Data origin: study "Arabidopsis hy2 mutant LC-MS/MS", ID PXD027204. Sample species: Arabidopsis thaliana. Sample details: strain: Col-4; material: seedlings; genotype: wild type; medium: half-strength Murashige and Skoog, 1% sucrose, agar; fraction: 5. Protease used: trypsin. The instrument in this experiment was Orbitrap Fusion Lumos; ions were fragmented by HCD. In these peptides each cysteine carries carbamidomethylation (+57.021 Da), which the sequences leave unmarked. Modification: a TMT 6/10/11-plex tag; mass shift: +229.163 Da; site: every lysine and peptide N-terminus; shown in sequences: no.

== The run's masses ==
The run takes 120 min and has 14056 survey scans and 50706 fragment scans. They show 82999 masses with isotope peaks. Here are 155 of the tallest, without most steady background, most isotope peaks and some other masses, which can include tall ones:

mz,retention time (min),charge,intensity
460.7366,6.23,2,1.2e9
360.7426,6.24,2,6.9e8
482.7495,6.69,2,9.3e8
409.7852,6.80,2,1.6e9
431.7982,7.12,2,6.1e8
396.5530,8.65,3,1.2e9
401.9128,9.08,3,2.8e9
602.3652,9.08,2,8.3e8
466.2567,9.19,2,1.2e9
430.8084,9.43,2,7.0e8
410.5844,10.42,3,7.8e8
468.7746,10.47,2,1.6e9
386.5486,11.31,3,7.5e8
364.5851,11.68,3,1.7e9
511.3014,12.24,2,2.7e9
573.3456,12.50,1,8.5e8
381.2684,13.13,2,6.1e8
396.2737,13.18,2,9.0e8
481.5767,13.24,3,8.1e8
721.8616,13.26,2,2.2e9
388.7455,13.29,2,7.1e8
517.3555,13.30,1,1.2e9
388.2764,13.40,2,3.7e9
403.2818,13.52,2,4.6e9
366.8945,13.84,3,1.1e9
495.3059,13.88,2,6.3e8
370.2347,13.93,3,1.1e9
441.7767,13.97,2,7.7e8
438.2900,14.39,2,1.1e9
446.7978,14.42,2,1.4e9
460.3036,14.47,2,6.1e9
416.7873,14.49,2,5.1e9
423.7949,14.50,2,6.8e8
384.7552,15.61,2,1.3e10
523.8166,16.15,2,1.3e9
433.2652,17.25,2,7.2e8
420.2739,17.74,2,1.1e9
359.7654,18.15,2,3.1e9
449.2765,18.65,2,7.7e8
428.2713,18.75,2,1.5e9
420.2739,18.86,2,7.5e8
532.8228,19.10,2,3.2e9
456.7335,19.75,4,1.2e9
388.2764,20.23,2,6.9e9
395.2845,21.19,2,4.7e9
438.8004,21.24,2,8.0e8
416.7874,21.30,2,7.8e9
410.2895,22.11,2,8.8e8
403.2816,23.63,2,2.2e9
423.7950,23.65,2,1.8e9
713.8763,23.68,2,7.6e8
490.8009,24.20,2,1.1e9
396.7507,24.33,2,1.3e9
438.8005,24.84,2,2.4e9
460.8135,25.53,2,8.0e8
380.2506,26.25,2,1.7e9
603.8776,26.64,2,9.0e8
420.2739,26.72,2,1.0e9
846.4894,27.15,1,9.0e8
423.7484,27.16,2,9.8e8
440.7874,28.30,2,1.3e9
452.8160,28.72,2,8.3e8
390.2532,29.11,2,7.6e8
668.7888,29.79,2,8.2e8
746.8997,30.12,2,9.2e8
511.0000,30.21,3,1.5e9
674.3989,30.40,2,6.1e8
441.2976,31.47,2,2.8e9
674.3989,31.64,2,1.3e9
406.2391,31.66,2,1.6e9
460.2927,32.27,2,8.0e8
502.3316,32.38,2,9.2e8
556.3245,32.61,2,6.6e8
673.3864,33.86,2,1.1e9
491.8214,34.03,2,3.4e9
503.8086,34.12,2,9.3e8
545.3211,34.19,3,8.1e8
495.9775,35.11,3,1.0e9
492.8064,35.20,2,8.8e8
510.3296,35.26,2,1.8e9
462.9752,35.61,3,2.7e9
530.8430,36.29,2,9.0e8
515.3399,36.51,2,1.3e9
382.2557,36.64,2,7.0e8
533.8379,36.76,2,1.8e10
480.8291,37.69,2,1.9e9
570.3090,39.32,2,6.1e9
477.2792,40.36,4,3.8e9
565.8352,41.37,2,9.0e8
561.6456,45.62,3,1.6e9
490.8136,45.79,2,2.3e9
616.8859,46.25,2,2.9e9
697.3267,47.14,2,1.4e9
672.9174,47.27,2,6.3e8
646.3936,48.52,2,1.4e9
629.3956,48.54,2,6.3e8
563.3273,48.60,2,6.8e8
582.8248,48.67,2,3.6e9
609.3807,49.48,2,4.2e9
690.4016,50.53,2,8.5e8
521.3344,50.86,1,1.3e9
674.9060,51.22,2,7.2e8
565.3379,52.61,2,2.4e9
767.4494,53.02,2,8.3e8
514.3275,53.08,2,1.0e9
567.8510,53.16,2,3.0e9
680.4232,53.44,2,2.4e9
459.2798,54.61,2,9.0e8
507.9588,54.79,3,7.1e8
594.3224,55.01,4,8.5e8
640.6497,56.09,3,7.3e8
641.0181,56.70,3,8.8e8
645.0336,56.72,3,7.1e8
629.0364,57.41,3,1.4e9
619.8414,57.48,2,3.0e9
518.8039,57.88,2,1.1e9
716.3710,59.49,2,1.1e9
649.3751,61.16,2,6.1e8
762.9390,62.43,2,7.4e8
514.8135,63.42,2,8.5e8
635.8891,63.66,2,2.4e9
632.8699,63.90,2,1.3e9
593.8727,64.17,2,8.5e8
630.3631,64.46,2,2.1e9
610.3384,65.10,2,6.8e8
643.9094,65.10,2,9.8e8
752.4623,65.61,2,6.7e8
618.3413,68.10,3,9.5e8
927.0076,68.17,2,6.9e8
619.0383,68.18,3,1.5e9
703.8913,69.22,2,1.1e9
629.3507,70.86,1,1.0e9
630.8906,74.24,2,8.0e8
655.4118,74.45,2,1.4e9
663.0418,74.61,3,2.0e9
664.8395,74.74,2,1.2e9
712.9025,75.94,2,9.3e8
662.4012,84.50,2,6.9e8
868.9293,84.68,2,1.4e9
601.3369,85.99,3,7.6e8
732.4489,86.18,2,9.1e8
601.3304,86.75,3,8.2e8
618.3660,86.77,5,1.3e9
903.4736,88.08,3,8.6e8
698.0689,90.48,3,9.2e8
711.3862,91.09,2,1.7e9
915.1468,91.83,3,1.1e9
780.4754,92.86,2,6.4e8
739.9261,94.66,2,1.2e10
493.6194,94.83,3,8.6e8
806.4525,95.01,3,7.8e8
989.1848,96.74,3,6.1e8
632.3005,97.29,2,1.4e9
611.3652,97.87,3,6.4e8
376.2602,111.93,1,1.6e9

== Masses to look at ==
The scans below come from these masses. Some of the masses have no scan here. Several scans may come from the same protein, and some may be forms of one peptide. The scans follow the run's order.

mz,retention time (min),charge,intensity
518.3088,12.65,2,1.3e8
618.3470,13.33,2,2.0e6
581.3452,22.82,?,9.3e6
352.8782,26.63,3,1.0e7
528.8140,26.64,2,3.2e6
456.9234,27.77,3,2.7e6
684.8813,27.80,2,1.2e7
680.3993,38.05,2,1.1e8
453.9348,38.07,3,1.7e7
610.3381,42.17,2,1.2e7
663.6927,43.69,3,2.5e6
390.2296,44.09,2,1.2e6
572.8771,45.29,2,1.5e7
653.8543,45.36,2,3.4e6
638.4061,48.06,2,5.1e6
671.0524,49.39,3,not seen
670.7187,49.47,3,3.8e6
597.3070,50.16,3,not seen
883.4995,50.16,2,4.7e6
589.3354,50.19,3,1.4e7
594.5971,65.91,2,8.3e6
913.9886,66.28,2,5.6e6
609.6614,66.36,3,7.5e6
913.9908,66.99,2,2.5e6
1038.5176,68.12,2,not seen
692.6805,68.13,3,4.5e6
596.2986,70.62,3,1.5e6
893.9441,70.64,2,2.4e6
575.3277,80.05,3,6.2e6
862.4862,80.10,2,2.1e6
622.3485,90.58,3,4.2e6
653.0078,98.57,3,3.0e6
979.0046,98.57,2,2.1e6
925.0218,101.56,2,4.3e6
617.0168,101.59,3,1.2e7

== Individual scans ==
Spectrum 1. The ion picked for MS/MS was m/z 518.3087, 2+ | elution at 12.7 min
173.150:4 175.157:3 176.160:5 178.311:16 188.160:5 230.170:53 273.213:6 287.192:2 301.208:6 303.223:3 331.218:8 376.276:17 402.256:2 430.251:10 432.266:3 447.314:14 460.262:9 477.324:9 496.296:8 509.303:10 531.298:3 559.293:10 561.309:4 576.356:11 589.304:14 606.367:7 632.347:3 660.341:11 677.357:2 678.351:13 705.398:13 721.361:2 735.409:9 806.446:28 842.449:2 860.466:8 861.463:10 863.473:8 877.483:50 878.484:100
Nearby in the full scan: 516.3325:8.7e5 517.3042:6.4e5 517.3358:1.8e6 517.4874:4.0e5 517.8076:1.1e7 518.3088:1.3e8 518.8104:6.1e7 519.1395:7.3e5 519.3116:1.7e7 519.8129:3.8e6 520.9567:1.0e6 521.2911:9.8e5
Proposed peptides:
  ATTTTRR | 0.50
Source protein: Probable protein phosphatase 2C 78 (SAG113, Q9FIF5), if the peptide is right
Peak identities: intact tag at 230.170, b5 at 705.398, prec-H2O++ at 509.303, y6 at 735.409, y2 at 331.218, a1 at 273.213, b1 at 301.208, y3 at 432.266, b2 at 402.256

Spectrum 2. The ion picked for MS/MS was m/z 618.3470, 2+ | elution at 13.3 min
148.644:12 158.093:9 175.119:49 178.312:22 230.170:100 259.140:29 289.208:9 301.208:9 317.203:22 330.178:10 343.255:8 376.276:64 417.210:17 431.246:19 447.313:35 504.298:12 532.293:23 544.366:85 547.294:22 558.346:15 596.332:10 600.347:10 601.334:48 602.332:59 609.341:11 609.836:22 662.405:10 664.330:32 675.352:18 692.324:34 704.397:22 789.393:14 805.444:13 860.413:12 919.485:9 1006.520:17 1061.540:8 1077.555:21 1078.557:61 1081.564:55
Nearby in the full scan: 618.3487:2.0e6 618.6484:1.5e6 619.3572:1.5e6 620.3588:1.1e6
Proposed peptides:
  SNTCPAK | 0.99
Source protein: Probable cysteine protease RD21C (RD21C, Q9LT78)
Peak identities: intact tag at 230.170, y3 at 544.366, y1 at 376.276, y2 at 447.313, b4 at 692.324, a4 at 664.330, b3 at 532.293, prec-NH3++ at 609.836, y4 at 704.397, b1 at 317.203, b2 at 431.246, y5 at 805.444, b6 at 860.413, a3 at 504.298, prec-H2O++ at 609.341, y6 at 919.485, a1 at 289.208

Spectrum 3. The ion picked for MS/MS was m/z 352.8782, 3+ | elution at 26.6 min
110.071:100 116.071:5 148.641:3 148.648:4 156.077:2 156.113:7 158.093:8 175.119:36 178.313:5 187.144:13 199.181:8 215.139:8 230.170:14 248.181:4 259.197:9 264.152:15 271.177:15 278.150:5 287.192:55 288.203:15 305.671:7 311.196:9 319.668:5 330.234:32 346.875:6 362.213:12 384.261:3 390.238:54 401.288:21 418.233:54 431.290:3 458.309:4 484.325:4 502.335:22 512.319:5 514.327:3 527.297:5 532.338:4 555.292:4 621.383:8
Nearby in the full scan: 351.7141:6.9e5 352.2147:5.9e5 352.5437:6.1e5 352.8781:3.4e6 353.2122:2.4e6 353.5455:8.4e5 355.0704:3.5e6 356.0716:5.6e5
Proposed peptides:
  GMHTLIR | 0.99
Source protein: Uridine/cytidine kinase UKL1, chloroplastic (UKL1, Q9FKS0) (or a close relative)
Peak identities: H immonium at 110.071, b1 at 287.192, b2 at 418.233, a2 at 390.238, y1 at 175.119, y4 at 502.335, y3 at 401.288, y2-NH3 at 271.177, y2 at 288.203, intact tag at 230.170, int. TL-CO at 187.144, y5-H2O++ at 311.196, a1 at 259.197, y5-H2O at 621.383, y1-NH3 at 158.093, int. TL at 215.139, prec-H2O+++ at 346.875, b3++ at 278.150, a3 at 527.297, b4-H2O++ at 319.668, b3 at 555.292, y4-H2O at 484.325, y3-NH3 at 384.261

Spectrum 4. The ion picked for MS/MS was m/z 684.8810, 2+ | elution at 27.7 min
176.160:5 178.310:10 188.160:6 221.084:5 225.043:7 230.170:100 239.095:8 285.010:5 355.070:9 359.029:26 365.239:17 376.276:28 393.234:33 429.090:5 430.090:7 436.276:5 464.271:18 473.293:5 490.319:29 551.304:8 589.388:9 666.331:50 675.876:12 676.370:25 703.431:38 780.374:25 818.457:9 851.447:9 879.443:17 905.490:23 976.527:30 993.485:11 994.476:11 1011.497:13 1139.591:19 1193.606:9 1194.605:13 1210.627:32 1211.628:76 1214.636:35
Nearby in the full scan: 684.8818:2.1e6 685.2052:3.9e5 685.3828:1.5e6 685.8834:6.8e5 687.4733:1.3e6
Proposed peptides:
  YASDNVNK | 0.99
Source protein: hypothetical protein (AT9943_LOCUS103, A0A7G2DQM9)
Peak identities: intact tag at 230.170, b4 at 666.331, y4 at 703.431, b1 at 393.234, y7 at 976.527, y2 at 490.319, y1 at 376.276, b5 at 780.374, prec-NH3++ at 676.370, y6 at 905.490, b2 at 464.271, a1 at 365.239, b6 at 879.443, prec-H2O++ at 675.876, b7 at 993.485, y3 at 589.388, y5 at 818.457, a6 at 851.447, b3 at 551.304, a2 at 436.276, y2-NH3 at 473.293

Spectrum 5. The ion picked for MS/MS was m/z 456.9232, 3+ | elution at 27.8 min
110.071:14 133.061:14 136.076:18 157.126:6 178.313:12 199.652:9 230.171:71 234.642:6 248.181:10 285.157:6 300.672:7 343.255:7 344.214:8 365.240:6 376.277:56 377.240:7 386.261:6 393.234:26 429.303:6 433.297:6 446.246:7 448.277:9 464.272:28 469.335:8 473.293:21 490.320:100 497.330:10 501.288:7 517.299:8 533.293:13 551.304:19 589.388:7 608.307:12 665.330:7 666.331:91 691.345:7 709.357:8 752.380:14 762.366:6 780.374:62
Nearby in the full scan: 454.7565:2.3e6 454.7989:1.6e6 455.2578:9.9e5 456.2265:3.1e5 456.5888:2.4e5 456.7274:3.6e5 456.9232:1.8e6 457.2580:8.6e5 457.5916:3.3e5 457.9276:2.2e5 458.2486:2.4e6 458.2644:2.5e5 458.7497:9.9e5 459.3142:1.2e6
The same neutral mass as scan 4, in a different charge state and at about the same time. The peaks in common include that scan's b1, b2, b3, b4, b5, y1, y2 and y3.
Proposed peptides:
  YASDNVNK | 0.99
Source protein: hypothetical protein (AT9943_LOCUS103, A0A7G2DQM9)
Peak identities: y2 at 490.320, b4 at 666.331, intact tag at 230.171, b5 at 780.374, y1 at 376.277, b2 at 464.272, b1 at 393.234, y2-NH3 at 473.293, b3 at 551.304, Y immonium at 136.076, a5 at 752.380, b3-H2O at 533.293, y3 at 589.388, b5-H2O at 762.366, a1 at 365.240

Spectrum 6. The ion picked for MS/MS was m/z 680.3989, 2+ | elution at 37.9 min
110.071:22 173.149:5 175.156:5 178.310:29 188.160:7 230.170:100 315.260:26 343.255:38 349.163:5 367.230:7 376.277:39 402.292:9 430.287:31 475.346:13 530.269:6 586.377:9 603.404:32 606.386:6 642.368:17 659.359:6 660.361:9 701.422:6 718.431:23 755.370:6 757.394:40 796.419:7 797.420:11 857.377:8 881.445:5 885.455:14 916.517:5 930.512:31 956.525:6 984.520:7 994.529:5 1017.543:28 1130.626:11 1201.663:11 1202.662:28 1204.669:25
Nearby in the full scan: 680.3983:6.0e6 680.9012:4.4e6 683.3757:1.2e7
Proposed peptides:
  LSPDDQVK | 0.99
Source protein: Fasciclin-like arabinogalactan protein 13 (FLA13, Q9FFH6) (or a close relative)
Peak identities: intact tag at 230.170, b5 at 757.394, y1 at 376.277, b1 at 343.255, y3 at 603.404, y6 at 930.512, b2 at 430.287, y7 at 1017.543, a1 at 315.260, y4 at 718.431, b4 at 642.368, b6 at 885.455, y2 at 475.346, a2 at 402.292, y3-NH3 at 586.377, b7 at 984.520, a7 at 956.525

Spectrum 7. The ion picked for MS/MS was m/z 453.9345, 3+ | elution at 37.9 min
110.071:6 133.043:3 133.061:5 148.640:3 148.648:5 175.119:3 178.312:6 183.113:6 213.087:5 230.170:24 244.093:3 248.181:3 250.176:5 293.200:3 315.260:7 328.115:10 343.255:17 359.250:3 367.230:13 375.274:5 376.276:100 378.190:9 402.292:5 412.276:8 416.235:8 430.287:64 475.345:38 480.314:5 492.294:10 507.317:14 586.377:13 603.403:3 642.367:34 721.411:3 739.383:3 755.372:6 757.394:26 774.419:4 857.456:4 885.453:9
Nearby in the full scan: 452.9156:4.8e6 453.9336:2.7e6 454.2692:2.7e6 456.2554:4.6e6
The same neutral mass as scan 6, at another charge and at about the same time. Recurring here: that scan's b1, b2, b4, b5, b6, y1, y2 and y3.
Proposed peptides:
  LSPDDQVK | 0.99
Source protein: Fasciclin-like arabinogalactan protein 13 (FLA13, Q9FFH6) (or a close relative)
Peak identities: y1 at 376.276, b2 at 430.287, y2 at 475.345, b4 at 642.367, b5 at 757.394, intact tag at 230.170, b1 at 343.255, y3-NH3 at 586.377, int. PDD at 328.115, b6 at 885.453, b2-H2O at 412.276, a1 at 315.260, int. PD at 213.087, a2 at 402.292, a6 at 857.456, int. DQ at 244.093, y3 at 603.403, y1-NH3 at 359.250, b5-H2O at 739.383

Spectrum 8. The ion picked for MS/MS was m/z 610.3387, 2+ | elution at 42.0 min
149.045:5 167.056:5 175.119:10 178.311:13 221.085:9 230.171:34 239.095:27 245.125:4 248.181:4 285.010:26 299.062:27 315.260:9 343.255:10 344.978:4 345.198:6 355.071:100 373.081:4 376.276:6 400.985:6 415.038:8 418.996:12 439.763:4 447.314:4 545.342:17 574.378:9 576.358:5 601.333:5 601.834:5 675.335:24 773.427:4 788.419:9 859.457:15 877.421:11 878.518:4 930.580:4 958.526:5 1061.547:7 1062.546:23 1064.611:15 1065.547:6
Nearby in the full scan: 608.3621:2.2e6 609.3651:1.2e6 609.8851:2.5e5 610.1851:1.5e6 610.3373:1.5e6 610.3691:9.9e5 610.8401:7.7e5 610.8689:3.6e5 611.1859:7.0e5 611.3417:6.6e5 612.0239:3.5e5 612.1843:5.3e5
Proposed peptides:
  ICGDIAVSR | 0.99
Source protein: Protein phosphatase 2C 57 (PPH1, P49599)
Peak identities: intact tag at 230.171, b4 at 675.335, y5 at 545.342, b6 at 859.457, y8 at 877.421, b1 at 343.255, y1 at 175.119, a1 at 315.260, b5 at 788.419, prec-H2O++ isotope at 601.834, prec-H2O++ at 601.333, b7 at 958.526, y2-NH3 at 245.125

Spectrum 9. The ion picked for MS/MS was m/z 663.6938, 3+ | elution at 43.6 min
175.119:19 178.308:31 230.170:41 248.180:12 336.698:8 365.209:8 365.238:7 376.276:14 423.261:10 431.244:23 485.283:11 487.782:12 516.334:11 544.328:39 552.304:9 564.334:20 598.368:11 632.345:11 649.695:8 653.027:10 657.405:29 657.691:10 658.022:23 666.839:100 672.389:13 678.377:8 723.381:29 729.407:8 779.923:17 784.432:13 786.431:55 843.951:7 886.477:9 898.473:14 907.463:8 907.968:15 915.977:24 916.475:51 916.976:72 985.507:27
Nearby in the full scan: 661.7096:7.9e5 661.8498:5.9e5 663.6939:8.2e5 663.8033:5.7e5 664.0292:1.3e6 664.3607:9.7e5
Proposed peptides:
  EKEEENDILQQR | 0.99
Source protein: Myosin-1 (VIII-1, Q9LHE9)
Peak identities: b7++ at 666.839, intact tag at 230.170, b8++ at 723.381, y5 at 657.405, prec-NH3+++ at 658.022, y1 at 175.119, b9++ at 779.923, b4++ at 487.782, b3++ at 423.261, prec-H2O+++ at 657.691, b5++ at 552.304, y7 at 886.477, b10++ at 843.951

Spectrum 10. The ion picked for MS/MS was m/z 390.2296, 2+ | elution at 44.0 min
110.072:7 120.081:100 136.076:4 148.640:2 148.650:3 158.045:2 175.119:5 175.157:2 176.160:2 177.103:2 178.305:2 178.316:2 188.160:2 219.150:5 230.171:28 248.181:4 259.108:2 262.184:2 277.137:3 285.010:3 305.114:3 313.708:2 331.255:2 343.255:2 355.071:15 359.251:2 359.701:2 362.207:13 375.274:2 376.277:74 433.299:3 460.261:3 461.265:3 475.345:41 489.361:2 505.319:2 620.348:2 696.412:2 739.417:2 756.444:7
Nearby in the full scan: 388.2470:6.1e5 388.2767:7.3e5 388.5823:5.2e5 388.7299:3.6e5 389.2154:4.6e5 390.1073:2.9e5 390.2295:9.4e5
Proposed peptides: no reliable match

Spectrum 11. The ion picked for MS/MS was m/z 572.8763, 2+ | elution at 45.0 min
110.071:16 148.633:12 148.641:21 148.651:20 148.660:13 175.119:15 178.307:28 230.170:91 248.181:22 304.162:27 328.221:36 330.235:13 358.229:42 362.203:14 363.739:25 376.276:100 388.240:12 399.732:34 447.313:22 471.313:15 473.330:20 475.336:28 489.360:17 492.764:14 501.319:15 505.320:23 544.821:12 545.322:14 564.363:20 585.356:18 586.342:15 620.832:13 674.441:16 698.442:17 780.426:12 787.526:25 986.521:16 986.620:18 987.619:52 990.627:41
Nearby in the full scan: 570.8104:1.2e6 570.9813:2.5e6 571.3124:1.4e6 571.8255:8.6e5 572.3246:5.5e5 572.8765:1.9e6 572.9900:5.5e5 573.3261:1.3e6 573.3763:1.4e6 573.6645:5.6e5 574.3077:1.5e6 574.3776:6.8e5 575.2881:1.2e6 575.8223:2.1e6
Proposed peptides:
  GALNIAK | 0.80
Source protein: Cytochrome P450 71B31 (CYP71B31, Q9SCN2), if the peptide is right
Peak identities: y1 at 376.276, intact tag at 230.170, b2 at 358.229, y5 at 787.526, y2 at 447.313, prec-NH3++ at 564.363, b4 at 585.356, b5 at 698.442, y4 at 674.441, b3 at 471.313, a2 at 330.235

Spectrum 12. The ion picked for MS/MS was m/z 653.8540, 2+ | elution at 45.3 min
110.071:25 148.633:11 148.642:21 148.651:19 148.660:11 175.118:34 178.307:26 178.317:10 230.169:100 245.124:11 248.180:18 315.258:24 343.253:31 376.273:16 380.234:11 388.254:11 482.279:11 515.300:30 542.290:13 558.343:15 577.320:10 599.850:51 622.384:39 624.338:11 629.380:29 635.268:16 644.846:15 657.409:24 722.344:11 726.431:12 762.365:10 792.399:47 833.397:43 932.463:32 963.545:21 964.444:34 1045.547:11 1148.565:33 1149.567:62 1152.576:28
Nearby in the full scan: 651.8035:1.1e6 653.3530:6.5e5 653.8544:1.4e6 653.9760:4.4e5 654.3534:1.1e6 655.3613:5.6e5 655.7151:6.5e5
Proposed peptides:
  IGDSCAVLSR | 0.99
Source protein: Protein phosphatase 2C 57 (PPH1, P49599)
Peak identities: intact tag at 230.169, y7 at 792.399, b6 at 833.397, y9 at 964.444, y1 at 175.118, b7 at 932.463, b1 at 343.253, b3 at 515.300, a1 at 315.258, prec-H2O++ at 644.846, y2-NH3 at 245.124, b8 at 1045.547, b5 at 762.365

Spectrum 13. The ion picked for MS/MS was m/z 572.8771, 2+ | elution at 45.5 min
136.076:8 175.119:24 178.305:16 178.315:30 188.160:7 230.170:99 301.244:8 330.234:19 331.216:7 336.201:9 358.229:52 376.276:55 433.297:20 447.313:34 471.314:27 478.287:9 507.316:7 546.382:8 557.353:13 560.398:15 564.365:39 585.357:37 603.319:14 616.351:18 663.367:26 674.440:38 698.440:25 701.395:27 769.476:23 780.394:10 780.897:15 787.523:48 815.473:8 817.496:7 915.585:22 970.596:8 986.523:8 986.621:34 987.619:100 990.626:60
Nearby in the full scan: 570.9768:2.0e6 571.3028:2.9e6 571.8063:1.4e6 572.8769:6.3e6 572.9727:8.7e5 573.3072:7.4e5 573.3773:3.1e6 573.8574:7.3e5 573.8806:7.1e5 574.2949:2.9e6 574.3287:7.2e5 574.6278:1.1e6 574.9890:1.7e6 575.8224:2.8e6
Proposed peptides:
  GALNIAK | 0.75
Source protein: Cytochrome P450 71B31 (CYP71B31, Q9SCN2), if the peptide is right
Peak identities: intact tag at 230.170, y1 at 376.276, b2 at 358.229, y5 at 787.523, prec-NH3++ at 564.365, y4 at 674.440, b4 at 585.357, y2 at 447.313, b3 at 471.314, b5 at 698.440, b6 at 769.476, a2 at 330.234, y3 at 560.398

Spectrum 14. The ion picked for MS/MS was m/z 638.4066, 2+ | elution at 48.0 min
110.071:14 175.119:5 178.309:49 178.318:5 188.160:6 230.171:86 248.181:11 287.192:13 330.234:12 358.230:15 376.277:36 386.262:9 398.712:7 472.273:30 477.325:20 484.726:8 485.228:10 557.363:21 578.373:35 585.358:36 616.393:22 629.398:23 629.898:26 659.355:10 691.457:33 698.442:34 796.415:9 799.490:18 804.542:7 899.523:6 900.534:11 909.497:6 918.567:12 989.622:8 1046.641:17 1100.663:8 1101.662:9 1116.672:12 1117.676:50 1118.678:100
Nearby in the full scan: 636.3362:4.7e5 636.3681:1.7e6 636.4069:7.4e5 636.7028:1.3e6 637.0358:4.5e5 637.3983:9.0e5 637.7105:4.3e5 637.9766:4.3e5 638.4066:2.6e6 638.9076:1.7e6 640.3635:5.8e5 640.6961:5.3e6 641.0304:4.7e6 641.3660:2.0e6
Proposed peptides:
  GANILTTK | 0.99
Source protein: MAP3K epsilon protein kinase 1 (M3KE1, Q9LJD8) (or a close relative)
Peak identities: intact tag at 230.171, y1 at 376.277, b4 at 585.358, y3 at 578.373, b5 at 698.442, y4 at 691.457, b3 at 472.273, prec-NH3++ at 629.898, prec-H2O++ at 629.398, a4 at 557.363, y2 at 477.325, b6 at 799.490, b2 at 358.230, b1 at 287.192, a2 at 330.234, b7 at 900.534, y7 at 989.622, y5 at 804.542

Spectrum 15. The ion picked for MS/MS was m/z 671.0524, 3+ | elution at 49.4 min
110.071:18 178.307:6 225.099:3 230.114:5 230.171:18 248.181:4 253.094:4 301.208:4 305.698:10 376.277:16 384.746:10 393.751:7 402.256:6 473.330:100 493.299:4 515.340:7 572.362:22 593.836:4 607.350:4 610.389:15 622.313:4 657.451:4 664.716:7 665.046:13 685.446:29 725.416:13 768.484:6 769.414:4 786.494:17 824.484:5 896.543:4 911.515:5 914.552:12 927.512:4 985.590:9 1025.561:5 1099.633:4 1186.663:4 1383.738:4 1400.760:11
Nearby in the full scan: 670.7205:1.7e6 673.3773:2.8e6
Proposed peptides:
  KWDPNSPSYTK at M+1 | 0.40
Source protein: Exocyst subunit Exo70 family protein (C24_LOCUS10245, A0A5S9X5Y0), if the peptide is right
Peak identities: intact tag at 230.171, y1 at 376.277, prec-NH3+++ at 665.046, b4 at 985.590, prec-H2O+++ at 664.716, y6 at 911.515, b6++ at 593.836, b5 at 1099.633, b4++ at 493.299, b6 at 1186.663

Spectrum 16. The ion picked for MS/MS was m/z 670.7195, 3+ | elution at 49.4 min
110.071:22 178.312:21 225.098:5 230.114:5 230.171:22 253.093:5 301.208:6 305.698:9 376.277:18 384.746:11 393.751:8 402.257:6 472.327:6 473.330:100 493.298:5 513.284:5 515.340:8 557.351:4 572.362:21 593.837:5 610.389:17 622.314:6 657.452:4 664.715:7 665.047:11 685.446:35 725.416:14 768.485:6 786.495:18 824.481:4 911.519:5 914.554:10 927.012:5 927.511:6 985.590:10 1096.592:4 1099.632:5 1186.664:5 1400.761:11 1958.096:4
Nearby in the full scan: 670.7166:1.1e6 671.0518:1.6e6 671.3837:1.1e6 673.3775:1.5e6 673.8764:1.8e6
Proposed peptides: none found

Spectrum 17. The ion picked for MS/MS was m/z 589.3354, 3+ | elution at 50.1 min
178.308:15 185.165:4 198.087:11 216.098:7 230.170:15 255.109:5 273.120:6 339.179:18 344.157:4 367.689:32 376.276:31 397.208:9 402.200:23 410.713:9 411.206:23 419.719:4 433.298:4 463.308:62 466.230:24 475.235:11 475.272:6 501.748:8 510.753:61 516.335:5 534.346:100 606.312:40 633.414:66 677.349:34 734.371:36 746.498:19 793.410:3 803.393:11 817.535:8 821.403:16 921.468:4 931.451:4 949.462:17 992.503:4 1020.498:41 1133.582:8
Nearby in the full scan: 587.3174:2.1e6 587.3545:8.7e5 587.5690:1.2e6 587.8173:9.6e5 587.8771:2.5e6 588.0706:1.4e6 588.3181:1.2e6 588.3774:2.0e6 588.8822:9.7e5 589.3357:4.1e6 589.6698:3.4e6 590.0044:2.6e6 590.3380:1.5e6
Proposed peptides:
  STGMAGSQALVASK | 0.99
Source protein: Cytochrome b561 and DOMON domain-containing protein At4g12980 (At4g12980, Q9SV71)
Peak identities: y3 at 534.346, y4 at 633.414, y2 at 463.308, b9 at 1020.498, b4 at 606.312, b6 at 734.371, b5 at 677.349, y1 at 376.276, y5 at 746.498, b8 at 949.462, b7 at 821.403, intact tag at 230.170, int. SQ-H2O at 198.087, b7-H2O at 803.393, y6 at 817.535, b10 at 1133.582, int. SQ at 216.098, int. GSQ at 273.120, b3 at 475.272, y3-H2O at 516.335, int. GSQ-H2O at 255.109, a9 at 992.503, int. AGSQ at 344.157, b8-H2O at 931.451, a8 at 921.468, a7 at 793.410

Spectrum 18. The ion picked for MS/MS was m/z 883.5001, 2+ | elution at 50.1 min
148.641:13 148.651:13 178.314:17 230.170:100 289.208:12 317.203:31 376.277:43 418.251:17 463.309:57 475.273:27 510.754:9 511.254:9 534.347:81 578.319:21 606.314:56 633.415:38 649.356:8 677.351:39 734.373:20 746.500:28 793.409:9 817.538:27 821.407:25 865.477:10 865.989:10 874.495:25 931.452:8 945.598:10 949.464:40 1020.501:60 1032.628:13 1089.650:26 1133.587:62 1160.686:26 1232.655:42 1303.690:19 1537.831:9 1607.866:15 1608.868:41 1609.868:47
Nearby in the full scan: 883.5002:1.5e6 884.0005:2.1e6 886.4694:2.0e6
The same neutral mass as scan 17, in a different charge state and at about the same time. Shared peaks include that scan's b9, b10, y1, y2, y3, y4, y5 and y6.
Proposed peptides:
  STGMAGSQALVASK | 0.99
Source protein: Cytochrome b561 and DOMON domain-containing protein At4g12980 (At4g12980, Q9SV71)
Peak identities: intact tag at 230.170, y3 at 534.347, b10 at 1133.587, b9 at 1020.501, y2 at 463.309, b4 at 606.314, y1 at 376.277, b11 at 1232.655, b8 at 949.464, b5 at 677.351, y4 at 633.415, b1 at 317.203, y5 at 746.500, y6 at 817.538, b3 at 475.273, y9 at 1089.650, y10 at 1160.686, b7 at 821.407, prec-H2O++ at 874.495, a4 at 578.319, b6 at 734.373, b12 at 1303.690, b2 at 418.251, y8 at 1032.628, a1 at 289.208, y7 at 945.598, a7 at 793.409, b8-H2O at 931.452, a5 at 649.356

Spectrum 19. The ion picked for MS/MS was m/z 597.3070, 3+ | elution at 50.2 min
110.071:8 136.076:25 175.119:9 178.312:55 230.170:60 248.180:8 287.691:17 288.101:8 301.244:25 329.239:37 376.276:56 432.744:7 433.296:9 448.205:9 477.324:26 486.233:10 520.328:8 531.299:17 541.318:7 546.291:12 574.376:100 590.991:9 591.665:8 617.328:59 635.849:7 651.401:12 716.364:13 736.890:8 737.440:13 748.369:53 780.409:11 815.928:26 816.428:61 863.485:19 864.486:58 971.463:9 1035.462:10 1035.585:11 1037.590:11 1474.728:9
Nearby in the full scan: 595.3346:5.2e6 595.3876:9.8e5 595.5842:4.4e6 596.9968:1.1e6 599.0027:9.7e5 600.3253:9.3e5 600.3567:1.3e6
Proposed peptides:
  CGVAMM(+15.99)ASYPTK | 0.99
Source protein: Probable cysteine protease RD21C (RD21C, Q9LT78)
Peak identities: y3 at 574.376, intact tag at 230.170, b4 at 617.328, y1 at 376.276, b5 at 748.369, y2 at 477.324, Y immonium at 136.076, y3++ at 287.691, y4 at 737.440, b3 at 546.291, b8-H2O at 1035.462

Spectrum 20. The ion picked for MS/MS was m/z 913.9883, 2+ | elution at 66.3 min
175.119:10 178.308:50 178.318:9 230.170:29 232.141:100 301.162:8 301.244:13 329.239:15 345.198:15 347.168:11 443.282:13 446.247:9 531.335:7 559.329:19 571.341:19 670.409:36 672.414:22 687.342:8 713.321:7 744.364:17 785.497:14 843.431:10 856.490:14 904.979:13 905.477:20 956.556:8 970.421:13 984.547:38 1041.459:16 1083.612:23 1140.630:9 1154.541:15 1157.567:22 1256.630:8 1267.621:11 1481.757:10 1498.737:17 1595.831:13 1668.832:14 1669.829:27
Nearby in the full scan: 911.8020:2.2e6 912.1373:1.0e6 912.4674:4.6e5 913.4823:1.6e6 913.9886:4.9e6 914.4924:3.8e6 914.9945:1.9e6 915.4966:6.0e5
Proposed peptides:
  VNQVWQVGPGVSN(+0.98)GR | 0.99
Source protein: Cytochrome b561 and DOMON domain-containing protein At4g12980 (At4g12980, Q9SV71)
Peak identities: y2 at 232.141, b6 at 984.547, b4 at 670.409, intact tag at 230.170, b7 at 1083.612, y11 at 1157.567, prec-NH3++ at 905.477, b3 at 571.341, y14 at 1498.737, y8 at 744.364, b1 at 329.239, b5 at 856.490, prec-H2O++ at 904.979, b13 at 1595.831, b2 at 443.282, a1 at 301.244, y3 at 347.168, y1 at 175.119, y9 at 843.431, b8 at 1140.630, y12 at 1256.630, y7 at 687.342, a6 at 956.556

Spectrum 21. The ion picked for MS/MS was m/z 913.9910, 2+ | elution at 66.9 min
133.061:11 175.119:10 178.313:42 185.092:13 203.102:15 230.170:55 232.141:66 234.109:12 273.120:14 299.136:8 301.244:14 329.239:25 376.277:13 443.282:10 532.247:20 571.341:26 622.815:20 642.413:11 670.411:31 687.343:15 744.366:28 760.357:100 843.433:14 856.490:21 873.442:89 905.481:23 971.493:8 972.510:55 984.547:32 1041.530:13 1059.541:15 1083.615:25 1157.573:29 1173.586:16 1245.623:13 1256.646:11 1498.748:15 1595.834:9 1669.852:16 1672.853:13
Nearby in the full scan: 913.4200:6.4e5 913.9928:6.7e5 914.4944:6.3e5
Same precursor as scan 20. The peaks in common include that scan's y1, y2, y7, y8, y9, y11, y12 and y14.
Proposed peptides:
  VNQVWQVGPGVSN(+0.98)GR | 0.99
Source protein: Cytochrome b561 and DOMON domain-containing protein At4g12980 (At4g12980, Q9SV71)
Peak identities: y2 at 232.141, intact tag at 230.170, b6 at 984.547, b4 at 670.411, y11 at 1157.573, y8 at 744.366, b3 at 571.341, b7 at 1083.615, b1 at 329.239, prec-NH3++ at 905.481, b5 at 856.490, y7 at 687.343, y14 at 1498.748, a1 at 301.244, y9 at 843.433, a4 at 642.413, y12 at 1256.646, b2 at 443.282, y1 at 175.119, b13 at 1595.834, y10 at 971.493

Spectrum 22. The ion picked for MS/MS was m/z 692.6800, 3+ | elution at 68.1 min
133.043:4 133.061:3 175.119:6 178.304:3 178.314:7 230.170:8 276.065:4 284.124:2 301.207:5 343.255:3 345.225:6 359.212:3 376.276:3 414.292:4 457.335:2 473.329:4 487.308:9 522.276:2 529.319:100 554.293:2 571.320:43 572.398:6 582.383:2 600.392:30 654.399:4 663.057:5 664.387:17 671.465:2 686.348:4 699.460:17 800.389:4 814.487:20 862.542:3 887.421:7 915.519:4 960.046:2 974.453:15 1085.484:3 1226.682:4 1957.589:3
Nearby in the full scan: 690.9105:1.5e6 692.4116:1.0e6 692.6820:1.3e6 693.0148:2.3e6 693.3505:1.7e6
Proposed peptides:
  IGSLVDCQSSNDPEGLR | 0.99
Source protein: hypothetical protein (AT9943_LOCUS103, A0A7G2DQM9)
Peak identities: y5 at 571.320, b4 at 600.392, b6 at 814.487, b5 at 699.460, y9 at 974.453, b3 at 487.308, intact tag at 230.170, y8 at 887.421, y3 at 345.225, y1 at 175.119, a4 at 572.398, y7 at 800.389, C(cam) immonium at 133.043, int. DC at 276.065, y6 at 686.348, b1 at 343.255, y10-NH3 at 1085.484, a5 at 671.465, b4-H2O at 582.383, y5-NH3 at 554.293, int. PEG at 284.124

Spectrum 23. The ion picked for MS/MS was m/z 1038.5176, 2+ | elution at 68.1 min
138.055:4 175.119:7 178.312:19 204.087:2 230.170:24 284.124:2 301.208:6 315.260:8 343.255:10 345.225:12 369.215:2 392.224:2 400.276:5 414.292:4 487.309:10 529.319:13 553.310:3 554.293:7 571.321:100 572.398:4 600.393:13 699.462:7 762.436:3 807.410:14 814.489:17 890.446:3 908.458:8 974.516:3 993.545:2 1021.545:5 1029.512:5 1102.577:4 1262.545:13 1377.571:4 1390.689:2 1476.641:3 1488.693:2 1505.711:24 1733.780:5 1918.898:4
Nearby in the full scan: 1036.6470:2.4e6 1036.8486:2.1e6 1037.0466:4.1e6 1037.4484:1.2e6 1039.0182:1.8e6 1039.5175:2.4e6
The same neutral mass as scan 22, at another charge and at about the same time. The peaks in common include that scan's b1, b3, b4, b5, b6, y1, y3 and y5.
Proposed peptides:
  IGSLVDCQSSNDPEGLR | 0.99
Source protein: hypothetical protein (AT9943_LOCUS103, A0A7G2DQM9)
Peak identities: y5 at 571.321, intact tag at 230.170, b12 at 1505.711, b6 at 814.489, y11 at 1262.545, b4 at 600.393, y3 at 345.225, b1 at 343.255, b3 at 487.309, a1 at 315.260, b5 at 699.462, y5-NH3 at 554.293, y1 at 175.119, y16 at 1733.780, b2 at 400.276, prec-H2O++ at 1029.512, a4 at 572.398, b8 at 1102.577, y12 at 1377.571, b7 at 974.516, y5-H2O at 553.310, y13 at 1476.641, b12-NH3 at 1488.693, int. PEG at 284.124, b11 at 1390.689

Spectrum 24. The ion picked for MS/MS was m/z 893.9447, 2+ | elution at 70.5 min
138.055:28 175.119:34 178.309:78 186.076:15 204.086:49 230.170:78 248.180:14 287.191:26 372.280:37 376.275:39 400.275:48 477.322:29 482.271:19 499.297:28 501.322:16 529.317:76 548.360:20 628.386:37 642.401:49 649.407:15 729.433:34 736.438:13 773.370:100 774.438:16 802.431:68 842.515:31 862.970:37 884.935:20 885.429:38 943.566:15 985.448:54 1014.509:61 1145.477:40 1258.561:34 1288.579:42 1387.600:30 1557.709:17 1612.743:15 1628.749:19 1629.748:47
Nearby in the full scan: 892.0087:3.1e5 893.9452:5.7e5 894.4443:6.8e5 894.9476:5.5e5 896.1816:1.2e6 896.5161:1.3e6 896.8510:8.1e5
Proposed peptides:
  GIEICPDCNPLNR | 0.99
Source protein: Patatin (At1g33270, A0A178W4A0)
Peak identities: y6 at 773.370, intact tag at 230.170, b3 at 529.317, b5 at 802.431, b7 at 1014.509, y8 at 985.448, b4 at 642.401, b2 at 400.275, b9 at 1288.579, y9 at 1145.477, prec-NH3++ at 885.429, a2 at 372.280, y1 at 175.119, y10 at 1258.561, y11 at 1387.600, y4 at 499.297, b1 at 287.191, prec-H2O++ at 884.935, y4-NH3 at 482.271, a5 at 774.438, a3 at 501.322

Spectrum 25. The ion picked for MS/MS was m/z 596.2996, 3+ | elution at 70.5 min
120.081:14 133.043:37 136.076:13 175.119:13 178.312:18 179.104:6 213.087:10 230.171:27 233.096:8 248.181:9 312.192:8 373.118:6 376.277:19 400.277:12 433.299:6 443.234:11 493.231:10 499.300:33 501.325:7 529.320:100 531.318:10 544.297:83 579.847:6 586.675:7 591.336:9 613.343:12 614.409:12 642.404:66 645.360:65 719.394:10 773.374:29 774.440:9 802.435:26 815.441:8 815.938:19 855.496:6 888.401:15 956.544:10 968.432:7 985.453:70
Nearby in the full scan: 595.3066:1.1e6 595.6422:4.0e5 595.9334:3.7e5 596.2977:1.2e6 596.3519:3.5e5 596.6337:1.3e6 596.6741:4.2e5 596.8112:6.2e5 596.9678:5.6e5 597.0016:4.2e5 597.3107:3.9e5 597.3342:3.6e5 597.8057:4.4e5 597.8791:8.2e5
Same neutral mass as scan 24, in a different charge state and at about the same time. The peaks in common include that scan's b2, b3, b4, b5, y1, y4, y6 and y8.
Proposed peptides:
  GIEICPDCNPLNR | 0.99
Source protein: Patatin (At1g33270, A0A178W4A0)
Peak identities: b3 at 529.320, y8 at 985.453, b4 at 642.404, C(cam) immonium at 133.043, y4 at 499.300, y6 at 773.374, intact tag at 230.171, b5 at 802.435, y7 at 888.401, y1 at 175.119, b2 at 400.277, y5 at 613.343, a4 at 614.409, y8++ at 493.231, int. PD at 213.087, a5 at 774.440, y8-NH3 at 968.432, a3 at 501.325, int. CPD at 373.118

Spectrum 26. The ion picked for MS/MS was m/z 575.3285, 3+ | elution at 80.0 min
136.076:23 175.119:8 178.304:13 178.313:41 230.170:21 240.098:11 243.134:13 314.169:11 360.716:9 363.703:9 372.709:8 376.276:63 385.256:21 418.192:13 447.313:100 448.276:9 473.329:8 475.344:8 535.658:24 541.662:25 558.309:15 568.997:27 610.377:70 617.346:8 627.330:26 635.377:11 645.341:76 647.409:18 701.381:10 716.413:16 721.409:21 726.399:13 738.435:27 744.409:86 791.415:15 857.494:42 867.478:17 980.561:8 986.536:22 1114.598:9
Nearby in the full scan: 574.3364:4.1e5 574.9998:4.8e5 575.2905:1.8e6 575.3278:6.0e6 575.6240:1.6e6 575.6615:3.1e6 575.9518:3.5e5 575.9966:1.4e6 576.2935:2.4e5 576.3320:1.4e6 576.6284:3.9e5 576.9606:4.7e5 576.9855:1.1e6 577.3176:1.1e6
Proposed peptides:
  DVNSVLEQYAK | 0.99
Source protein: Uridine/cytidine kinase UKL1, chloroplastic (UKL1, Q9FKS0)
Peak identities: y2 at 447.313, b5 at 744.409, b4 at 645.341, y3 at 610.377, y1 at 376.276, b6 at 857.494, y4 at 738.435, b4-H2O at 627.330, Y immonium at 136.076, b7 at 986.536, intact tag at 230.170, y4-NH3 at 721.409, y5 at 867.478, a5 at 716.413, b3 at 558.309, b5-H2O at 726.399, int. LE at 243.134, b8 at 1114.598, a4 at 617.346, y6 at 980.561

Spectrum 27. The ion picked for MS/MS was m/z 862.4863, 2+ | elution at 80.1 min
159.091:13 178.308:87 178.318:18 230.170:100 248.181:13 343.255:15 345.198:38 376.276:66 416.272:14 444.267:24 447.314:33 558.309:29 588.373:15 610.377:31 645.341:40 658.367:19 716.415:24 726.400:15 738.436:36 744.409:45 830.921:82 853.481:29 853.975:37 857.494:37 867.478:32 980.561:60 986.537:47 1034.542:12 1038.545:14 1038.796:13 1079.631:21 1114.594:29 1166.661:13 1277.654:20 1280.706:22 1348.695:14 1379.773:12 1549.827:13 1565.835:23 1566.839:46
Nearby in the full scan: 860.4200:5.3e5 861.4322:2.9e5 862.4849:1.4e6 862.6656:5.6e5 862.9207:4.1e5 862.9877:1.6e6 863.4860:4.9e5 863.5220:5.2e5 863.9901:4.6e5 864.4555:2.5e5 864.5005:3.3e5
The same neutral mass as scan 26, in a different charge state and at about the same time. Recurring here: scan 26's b7, b8, y1, y2, y3, y4, y5 and y6.
Proposed peptides:
  DVNSVLEQYAK | 0.99
Source protein: Uridine/cytidine kinase UKL1, chloroplastic (UKL1, Q9FKS0)
Peak identities: intact tag at 230.170, y1 at 376.276, y6 at 980.561, b7 at 986.537, b5 at 744.409, b4 at 645.341, b1 at 345.198, prec-NH3++ at 853.975, b6 at 857.494, y4 at 738.436, y2 at 447.314, y5 at 867.478, y3 at 610.377, b3 at 558.309, prec-H2O++ at 853.481, b8 at 1114.594, a5 at 716.415, b2 at 444.267, y9 at 1280.706, y7 at 1079.631, b9 at 1277.654, b5-H2O at 726.400, b10 at 1348.695, a2 at 416.272, y8 at 1166.661, y10 at 1379.773

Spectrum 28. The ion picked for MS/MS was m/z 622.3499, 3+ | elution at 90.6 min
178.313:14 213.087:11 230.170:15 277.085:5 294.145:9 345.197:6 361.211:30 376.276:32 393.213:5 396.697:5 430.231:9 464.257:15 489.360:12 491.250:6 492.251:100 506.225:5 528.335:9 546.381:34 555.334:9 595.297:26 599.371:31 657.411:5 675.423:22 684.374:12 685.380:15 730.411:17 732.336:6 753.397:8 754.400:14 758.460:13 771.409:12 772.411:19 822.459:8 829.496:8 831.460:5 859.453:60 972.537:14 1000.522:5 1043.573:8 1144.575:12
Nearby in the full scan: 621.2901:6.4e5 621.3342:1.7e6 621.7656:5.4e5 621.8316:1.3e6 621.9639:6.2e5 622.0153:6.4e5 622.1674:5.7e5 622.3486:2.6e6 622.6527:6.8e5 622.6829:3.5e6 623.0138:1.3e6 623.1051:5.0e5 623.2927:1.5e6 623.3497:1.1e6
Proposed peptides:
  AINAMELAM(+15.99)EGLK | 0.99
Source protein: Acetylornithine deacetylase (At4g17830, Q9C5C4)
Peak identities: b6 at 859.453, y3 at 546.381, y1 at 376.276, b4 at 599.371, y4 at 675.423, b5 at 730.411, intact tag at 230.170, b7 at 972.537, y5-CH4SO at 758.460, y2 at 489.360, b3 at 528.335, b8 at 1043.573, y6-CH4SO at 829.496, y5 at 822.459, a6 at 831.460, y4-H2O at 657.411

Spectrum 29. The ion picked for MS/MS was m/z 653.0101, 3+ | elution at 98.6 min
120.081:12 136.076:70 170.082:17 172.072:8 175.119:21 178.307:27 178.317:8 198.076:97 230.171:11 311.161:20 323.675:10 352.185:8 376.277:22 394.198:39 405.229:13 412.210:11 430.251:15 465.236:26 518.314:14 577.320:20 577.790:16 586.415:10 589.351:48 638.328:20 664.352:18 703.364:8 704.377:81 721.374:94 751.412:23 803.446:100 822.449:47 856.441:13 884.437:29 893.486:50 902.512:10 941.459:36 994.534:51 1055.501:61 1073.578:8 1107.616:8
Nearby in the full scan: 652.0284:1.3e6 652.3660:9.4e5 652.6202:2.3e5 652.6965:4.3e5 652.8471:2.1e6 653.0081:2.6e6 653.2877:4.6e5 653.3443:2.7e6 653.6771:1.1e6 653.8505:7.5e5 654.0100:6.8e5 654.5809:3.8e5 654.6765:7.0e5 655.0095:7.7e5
Proposed peptides:
  EAFSGYGNVVDAIVMR | 0.99
Source protein: RNA-binding protein like (F18A5.250, Q9SVM7)
Peak identities: y7 at 803.446, b5 at 721.374, y6 at 704.377, Y immonium at 136.076, b8 at 1055.501, y5 at 589.351, b7 at 941.459, b6 at 884.437, y1 at 175.119, b3 at 577.320, y12-H2O++ at 638.328, b4 at 664.352, b2 at 430.251, y4 at 518.314, y3 at 405.229, a6 at 856.441, F immonium at 120.081, intact tag at 230.171, y8 at 902.512, y10 at 1073.578, b5-H2O at 703.364, int. GN at 172.072

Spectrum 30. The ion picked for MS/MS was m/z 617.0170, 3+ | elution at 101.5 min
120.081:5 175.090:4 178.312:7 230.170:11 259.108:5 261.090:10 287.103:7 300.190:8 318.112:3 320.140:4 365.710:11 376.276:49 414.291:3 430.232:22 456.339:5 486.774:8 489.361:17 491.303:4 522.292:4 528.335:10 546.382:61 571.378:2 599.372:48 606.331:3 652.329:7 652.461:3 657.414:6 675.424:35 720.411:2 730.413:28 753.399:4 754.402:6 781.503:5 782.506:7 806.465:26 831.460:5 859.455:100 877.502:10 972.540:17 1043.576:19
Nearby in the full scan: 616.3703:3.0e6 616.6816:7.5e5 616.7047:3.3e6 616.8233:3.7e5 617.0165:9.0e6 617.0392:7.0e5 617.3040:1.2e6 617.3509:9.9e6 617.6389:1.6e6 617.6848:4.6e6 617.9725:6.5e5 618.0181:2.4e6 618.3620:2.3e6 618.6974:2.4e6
Compared with scan 28, the neutral mass is about 16.00 Da lighter. Shared peaks include that scan's b5, b6, b7, b8, y1, y2, y3 and y4. Shifted by that mass: scan 28's y5 to 806.465.
Proposed peptides:
  AINAMELAMEGLK | 0.99
Source protein: Acetylornithine deacetylase (At4g17830, Q9C5C4)
Peak identities: b6 at 859.455, y3 at 546.382, y1 at 376.276, b4 at 599.372, y4 at 675.424, b5 at 730.413, y5 at 806.465, b8 at 1043.576, b7 at 972.540, y2 at 489.361, intact tag at 230.170, y6 at 877.502, int. ME at 261.090, b3 at 528.335, y4-H2O at 657.414, a6 at 831.460, int. MEG at 318.112, b2 at 414.291, a4 at 571.378

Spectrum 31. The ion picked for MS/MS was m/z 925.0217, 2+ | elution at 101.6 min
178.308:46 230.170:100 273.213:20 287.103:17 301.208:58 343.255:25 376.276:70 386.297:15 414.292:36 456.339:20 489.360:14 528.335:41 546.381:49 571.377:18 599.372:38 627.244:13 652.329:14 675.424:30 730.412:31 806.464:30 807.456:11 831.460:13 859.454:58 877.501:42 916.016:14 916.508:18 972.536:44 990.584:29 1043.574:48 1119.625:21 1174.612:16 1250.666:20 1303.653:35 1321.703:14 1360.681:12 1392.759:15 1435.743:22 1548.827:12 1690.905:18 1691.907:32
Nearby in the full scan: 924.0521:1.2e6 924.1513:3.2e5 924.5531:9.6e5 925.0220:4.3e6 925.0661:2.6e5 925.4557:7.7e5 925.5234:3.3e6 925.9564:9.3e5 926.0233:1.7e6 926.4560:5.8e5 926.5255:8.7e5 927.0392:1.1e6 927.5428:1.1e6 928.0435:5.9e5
The same neutral mass as scan 30, in a different charge state and at about the same time. Recurring here: scan 30's b7, b8, y1, y2, y3, y4, y5 and y6.
Proposed peptides:
  AINAMELAMEGLK | 0.99
Source protein: Acetylornithine deacetylase (At4g17830, Q9C5C4)
Peak identities: intact tag at 230.170, y1 at 376.276, b1 at 301.208, b6 at 859.454, y3 at 546.381, b8 at 1043.574, b7 at 972.536, y6 at 877.501, b3 at 528.335, b4 at 599.372, b2 at 414.292, b10 at 1303.653, b5 at 730.412, y5 at 806.464, y4 at 675.424, y7 at 990.584, y11 at 1435.743, y8 at 1119.625, a1 at 273.213, y9 at 1250.666, prec-NH3++ at 916.508, a4 at 571.377, b9 at 1174.612, a2 at 386.297, prec-H2O++ at 916.016, y10 at 1321.703, y2 at 489.360, a6 at 831.460, b11 at 1360.681, y12 at 1548.827

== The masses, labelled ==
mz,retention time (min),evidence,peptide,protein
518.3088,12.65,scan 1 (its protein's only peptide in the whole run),ATTTTRR (only a guess),"SAG113, if the peptide is right (rests on one peptide)"
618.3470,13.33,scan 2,SNTCPAK,RD21C
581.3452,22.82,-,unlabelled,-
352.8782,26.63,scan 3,GMHTLIR,UKL1 (or a close relative)
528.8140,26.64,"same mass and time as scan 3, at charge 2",GMHTLIR,UKL1 (or a close relative)
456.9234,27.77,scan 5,YASDNVNK,hypothetical protein (A0A7G2DQM9)
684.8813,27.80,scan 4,YASDNVNK,hypothetical protein (A0A7G2DQM9)
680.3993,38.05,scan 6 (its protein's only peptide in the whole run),LSPDDQVK,FLA13 (or a close relative) (rests on one peptide)
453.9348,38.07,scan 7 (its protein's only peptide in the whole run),LSPDDQVK,FLA13 (or a close relative) (rests on one peptide)
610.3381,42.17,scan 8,ICGDIAVSR,PPH1
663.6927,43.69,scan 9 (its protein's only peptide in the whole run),EKEEENDILQQR,VIII-1 (rests on one peptide)
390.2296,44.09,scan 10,unlabelled,-
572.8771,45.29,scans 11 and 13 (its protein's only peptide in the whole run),GALNIAK (uncertain),"CYP71B31, if the peptide is right (rests on one peptide)"
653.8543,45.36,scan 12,IGDSCAVLSR,PPH1
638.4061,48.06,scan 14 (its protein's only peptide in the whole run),GANILTTK,M3KE1 (or a close relative) (rests on one peptide)
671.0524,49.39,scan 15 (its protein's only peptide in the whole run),KWDPNSPSYTK at M+1 (only a guess),"Exocyst subunit Exo70 family protein (A0A5S9X5Y0), if the peptide is right (rests on one peptide)"
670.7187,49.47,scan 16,unlabelled,-
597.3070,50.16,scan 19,CGVAMM(+15.99)ASYPTK,RD21C
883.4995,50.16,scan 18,STGMAGSQALVASK,At4g12980
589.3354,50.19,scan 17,STGMAGSQALVASK,At4g12980
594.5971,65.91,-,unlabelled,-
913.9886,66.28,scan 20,VNQVWQVGPGVSN(+0.98)GR,At4g12980
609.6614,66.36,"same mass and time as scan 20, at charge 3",VNQVWQVGPGVSN(+0.98)GR,At4g12980
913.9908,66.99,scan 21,VNQVWQVGPGVSN(+0.98)GR,At4g12980
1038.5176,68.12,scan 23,IGSLVDCQSSNDPEGLR,hypothetical protein (A0A7G2DQM9)
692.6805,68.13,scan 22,IGSLVDCQSSNDPEGLR,hypothetical protein (A0A7G2DQM9)
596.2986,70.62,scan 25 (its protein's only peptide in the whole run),GIEICPDCNPLNR,Patatin (A0A178W4A0) (rests on one peptide)
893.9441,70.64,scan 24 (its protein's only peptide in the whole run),GIEICPDCNPLNR,Patatin (A0A178W4A0) (rests on one peptide)
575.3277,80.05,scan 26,DVNSVLEQYAK,UKL1
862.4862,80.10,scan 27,DVNSVLEQYAK,UKL1
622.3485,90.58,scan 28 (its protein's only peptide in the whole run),AINAMELAM(+15.99)EGLK,At4g17830 (rests on one peptide)
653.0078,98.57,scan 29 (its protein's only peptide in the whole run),EAFSGYGNVVDAIVMR,F18A5.250 (rests on one peptide)
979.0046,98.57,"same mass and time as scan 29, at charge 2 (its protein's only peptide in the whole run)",EAFSGYGNVVDAIVMR,F18A5.250 (rests on one peptide)
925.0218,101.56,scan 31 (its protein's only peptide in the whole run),AINAMELAMEGLK,At4g17830 (rests on one peptide)
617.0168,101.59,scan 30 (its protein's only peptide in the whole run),AINAMELAMEGLK,At4g17830 (rests on one peptide)

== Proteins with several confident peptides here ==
- Scans 2 and 19: 2 peptides of Probable cysteine protease RD21C (RD21C, Q9LT78). These scans cover residues 335-346 and 366-372 of its 452 residues.
- Scans 3, 26 and 27: 2 peptides of Uridine/cytidine kinase UKL1, chloroplastic (UKL1, Q9FKS0). These scans cover residues 211-221 and 286-292 of its 486 residues. 1 of the peptides could also come from a close relative.
- Scans 4, 5, 22 and 23: 2 peptides of hypothetical protein (AT9943_LOCUS103, A0A7G2DQM9). These scans cover residues 89-105 and 249-256 of its 343 residues.
- Scans 8 and 12: 2 peptides of Protein phosphatase 2C 57 (PPH1, P49599). These scans cover residues 178-187 and 226-234 of its 388 residues.
- Scans 17, 18, 20 and 21: 2 peptides of Cytochrome b561 and DOMON domain-containing protein At4g12980 (At4g12980, Q9SV71). These scans cover residues 87-100 and 162-176 of its 394 residues.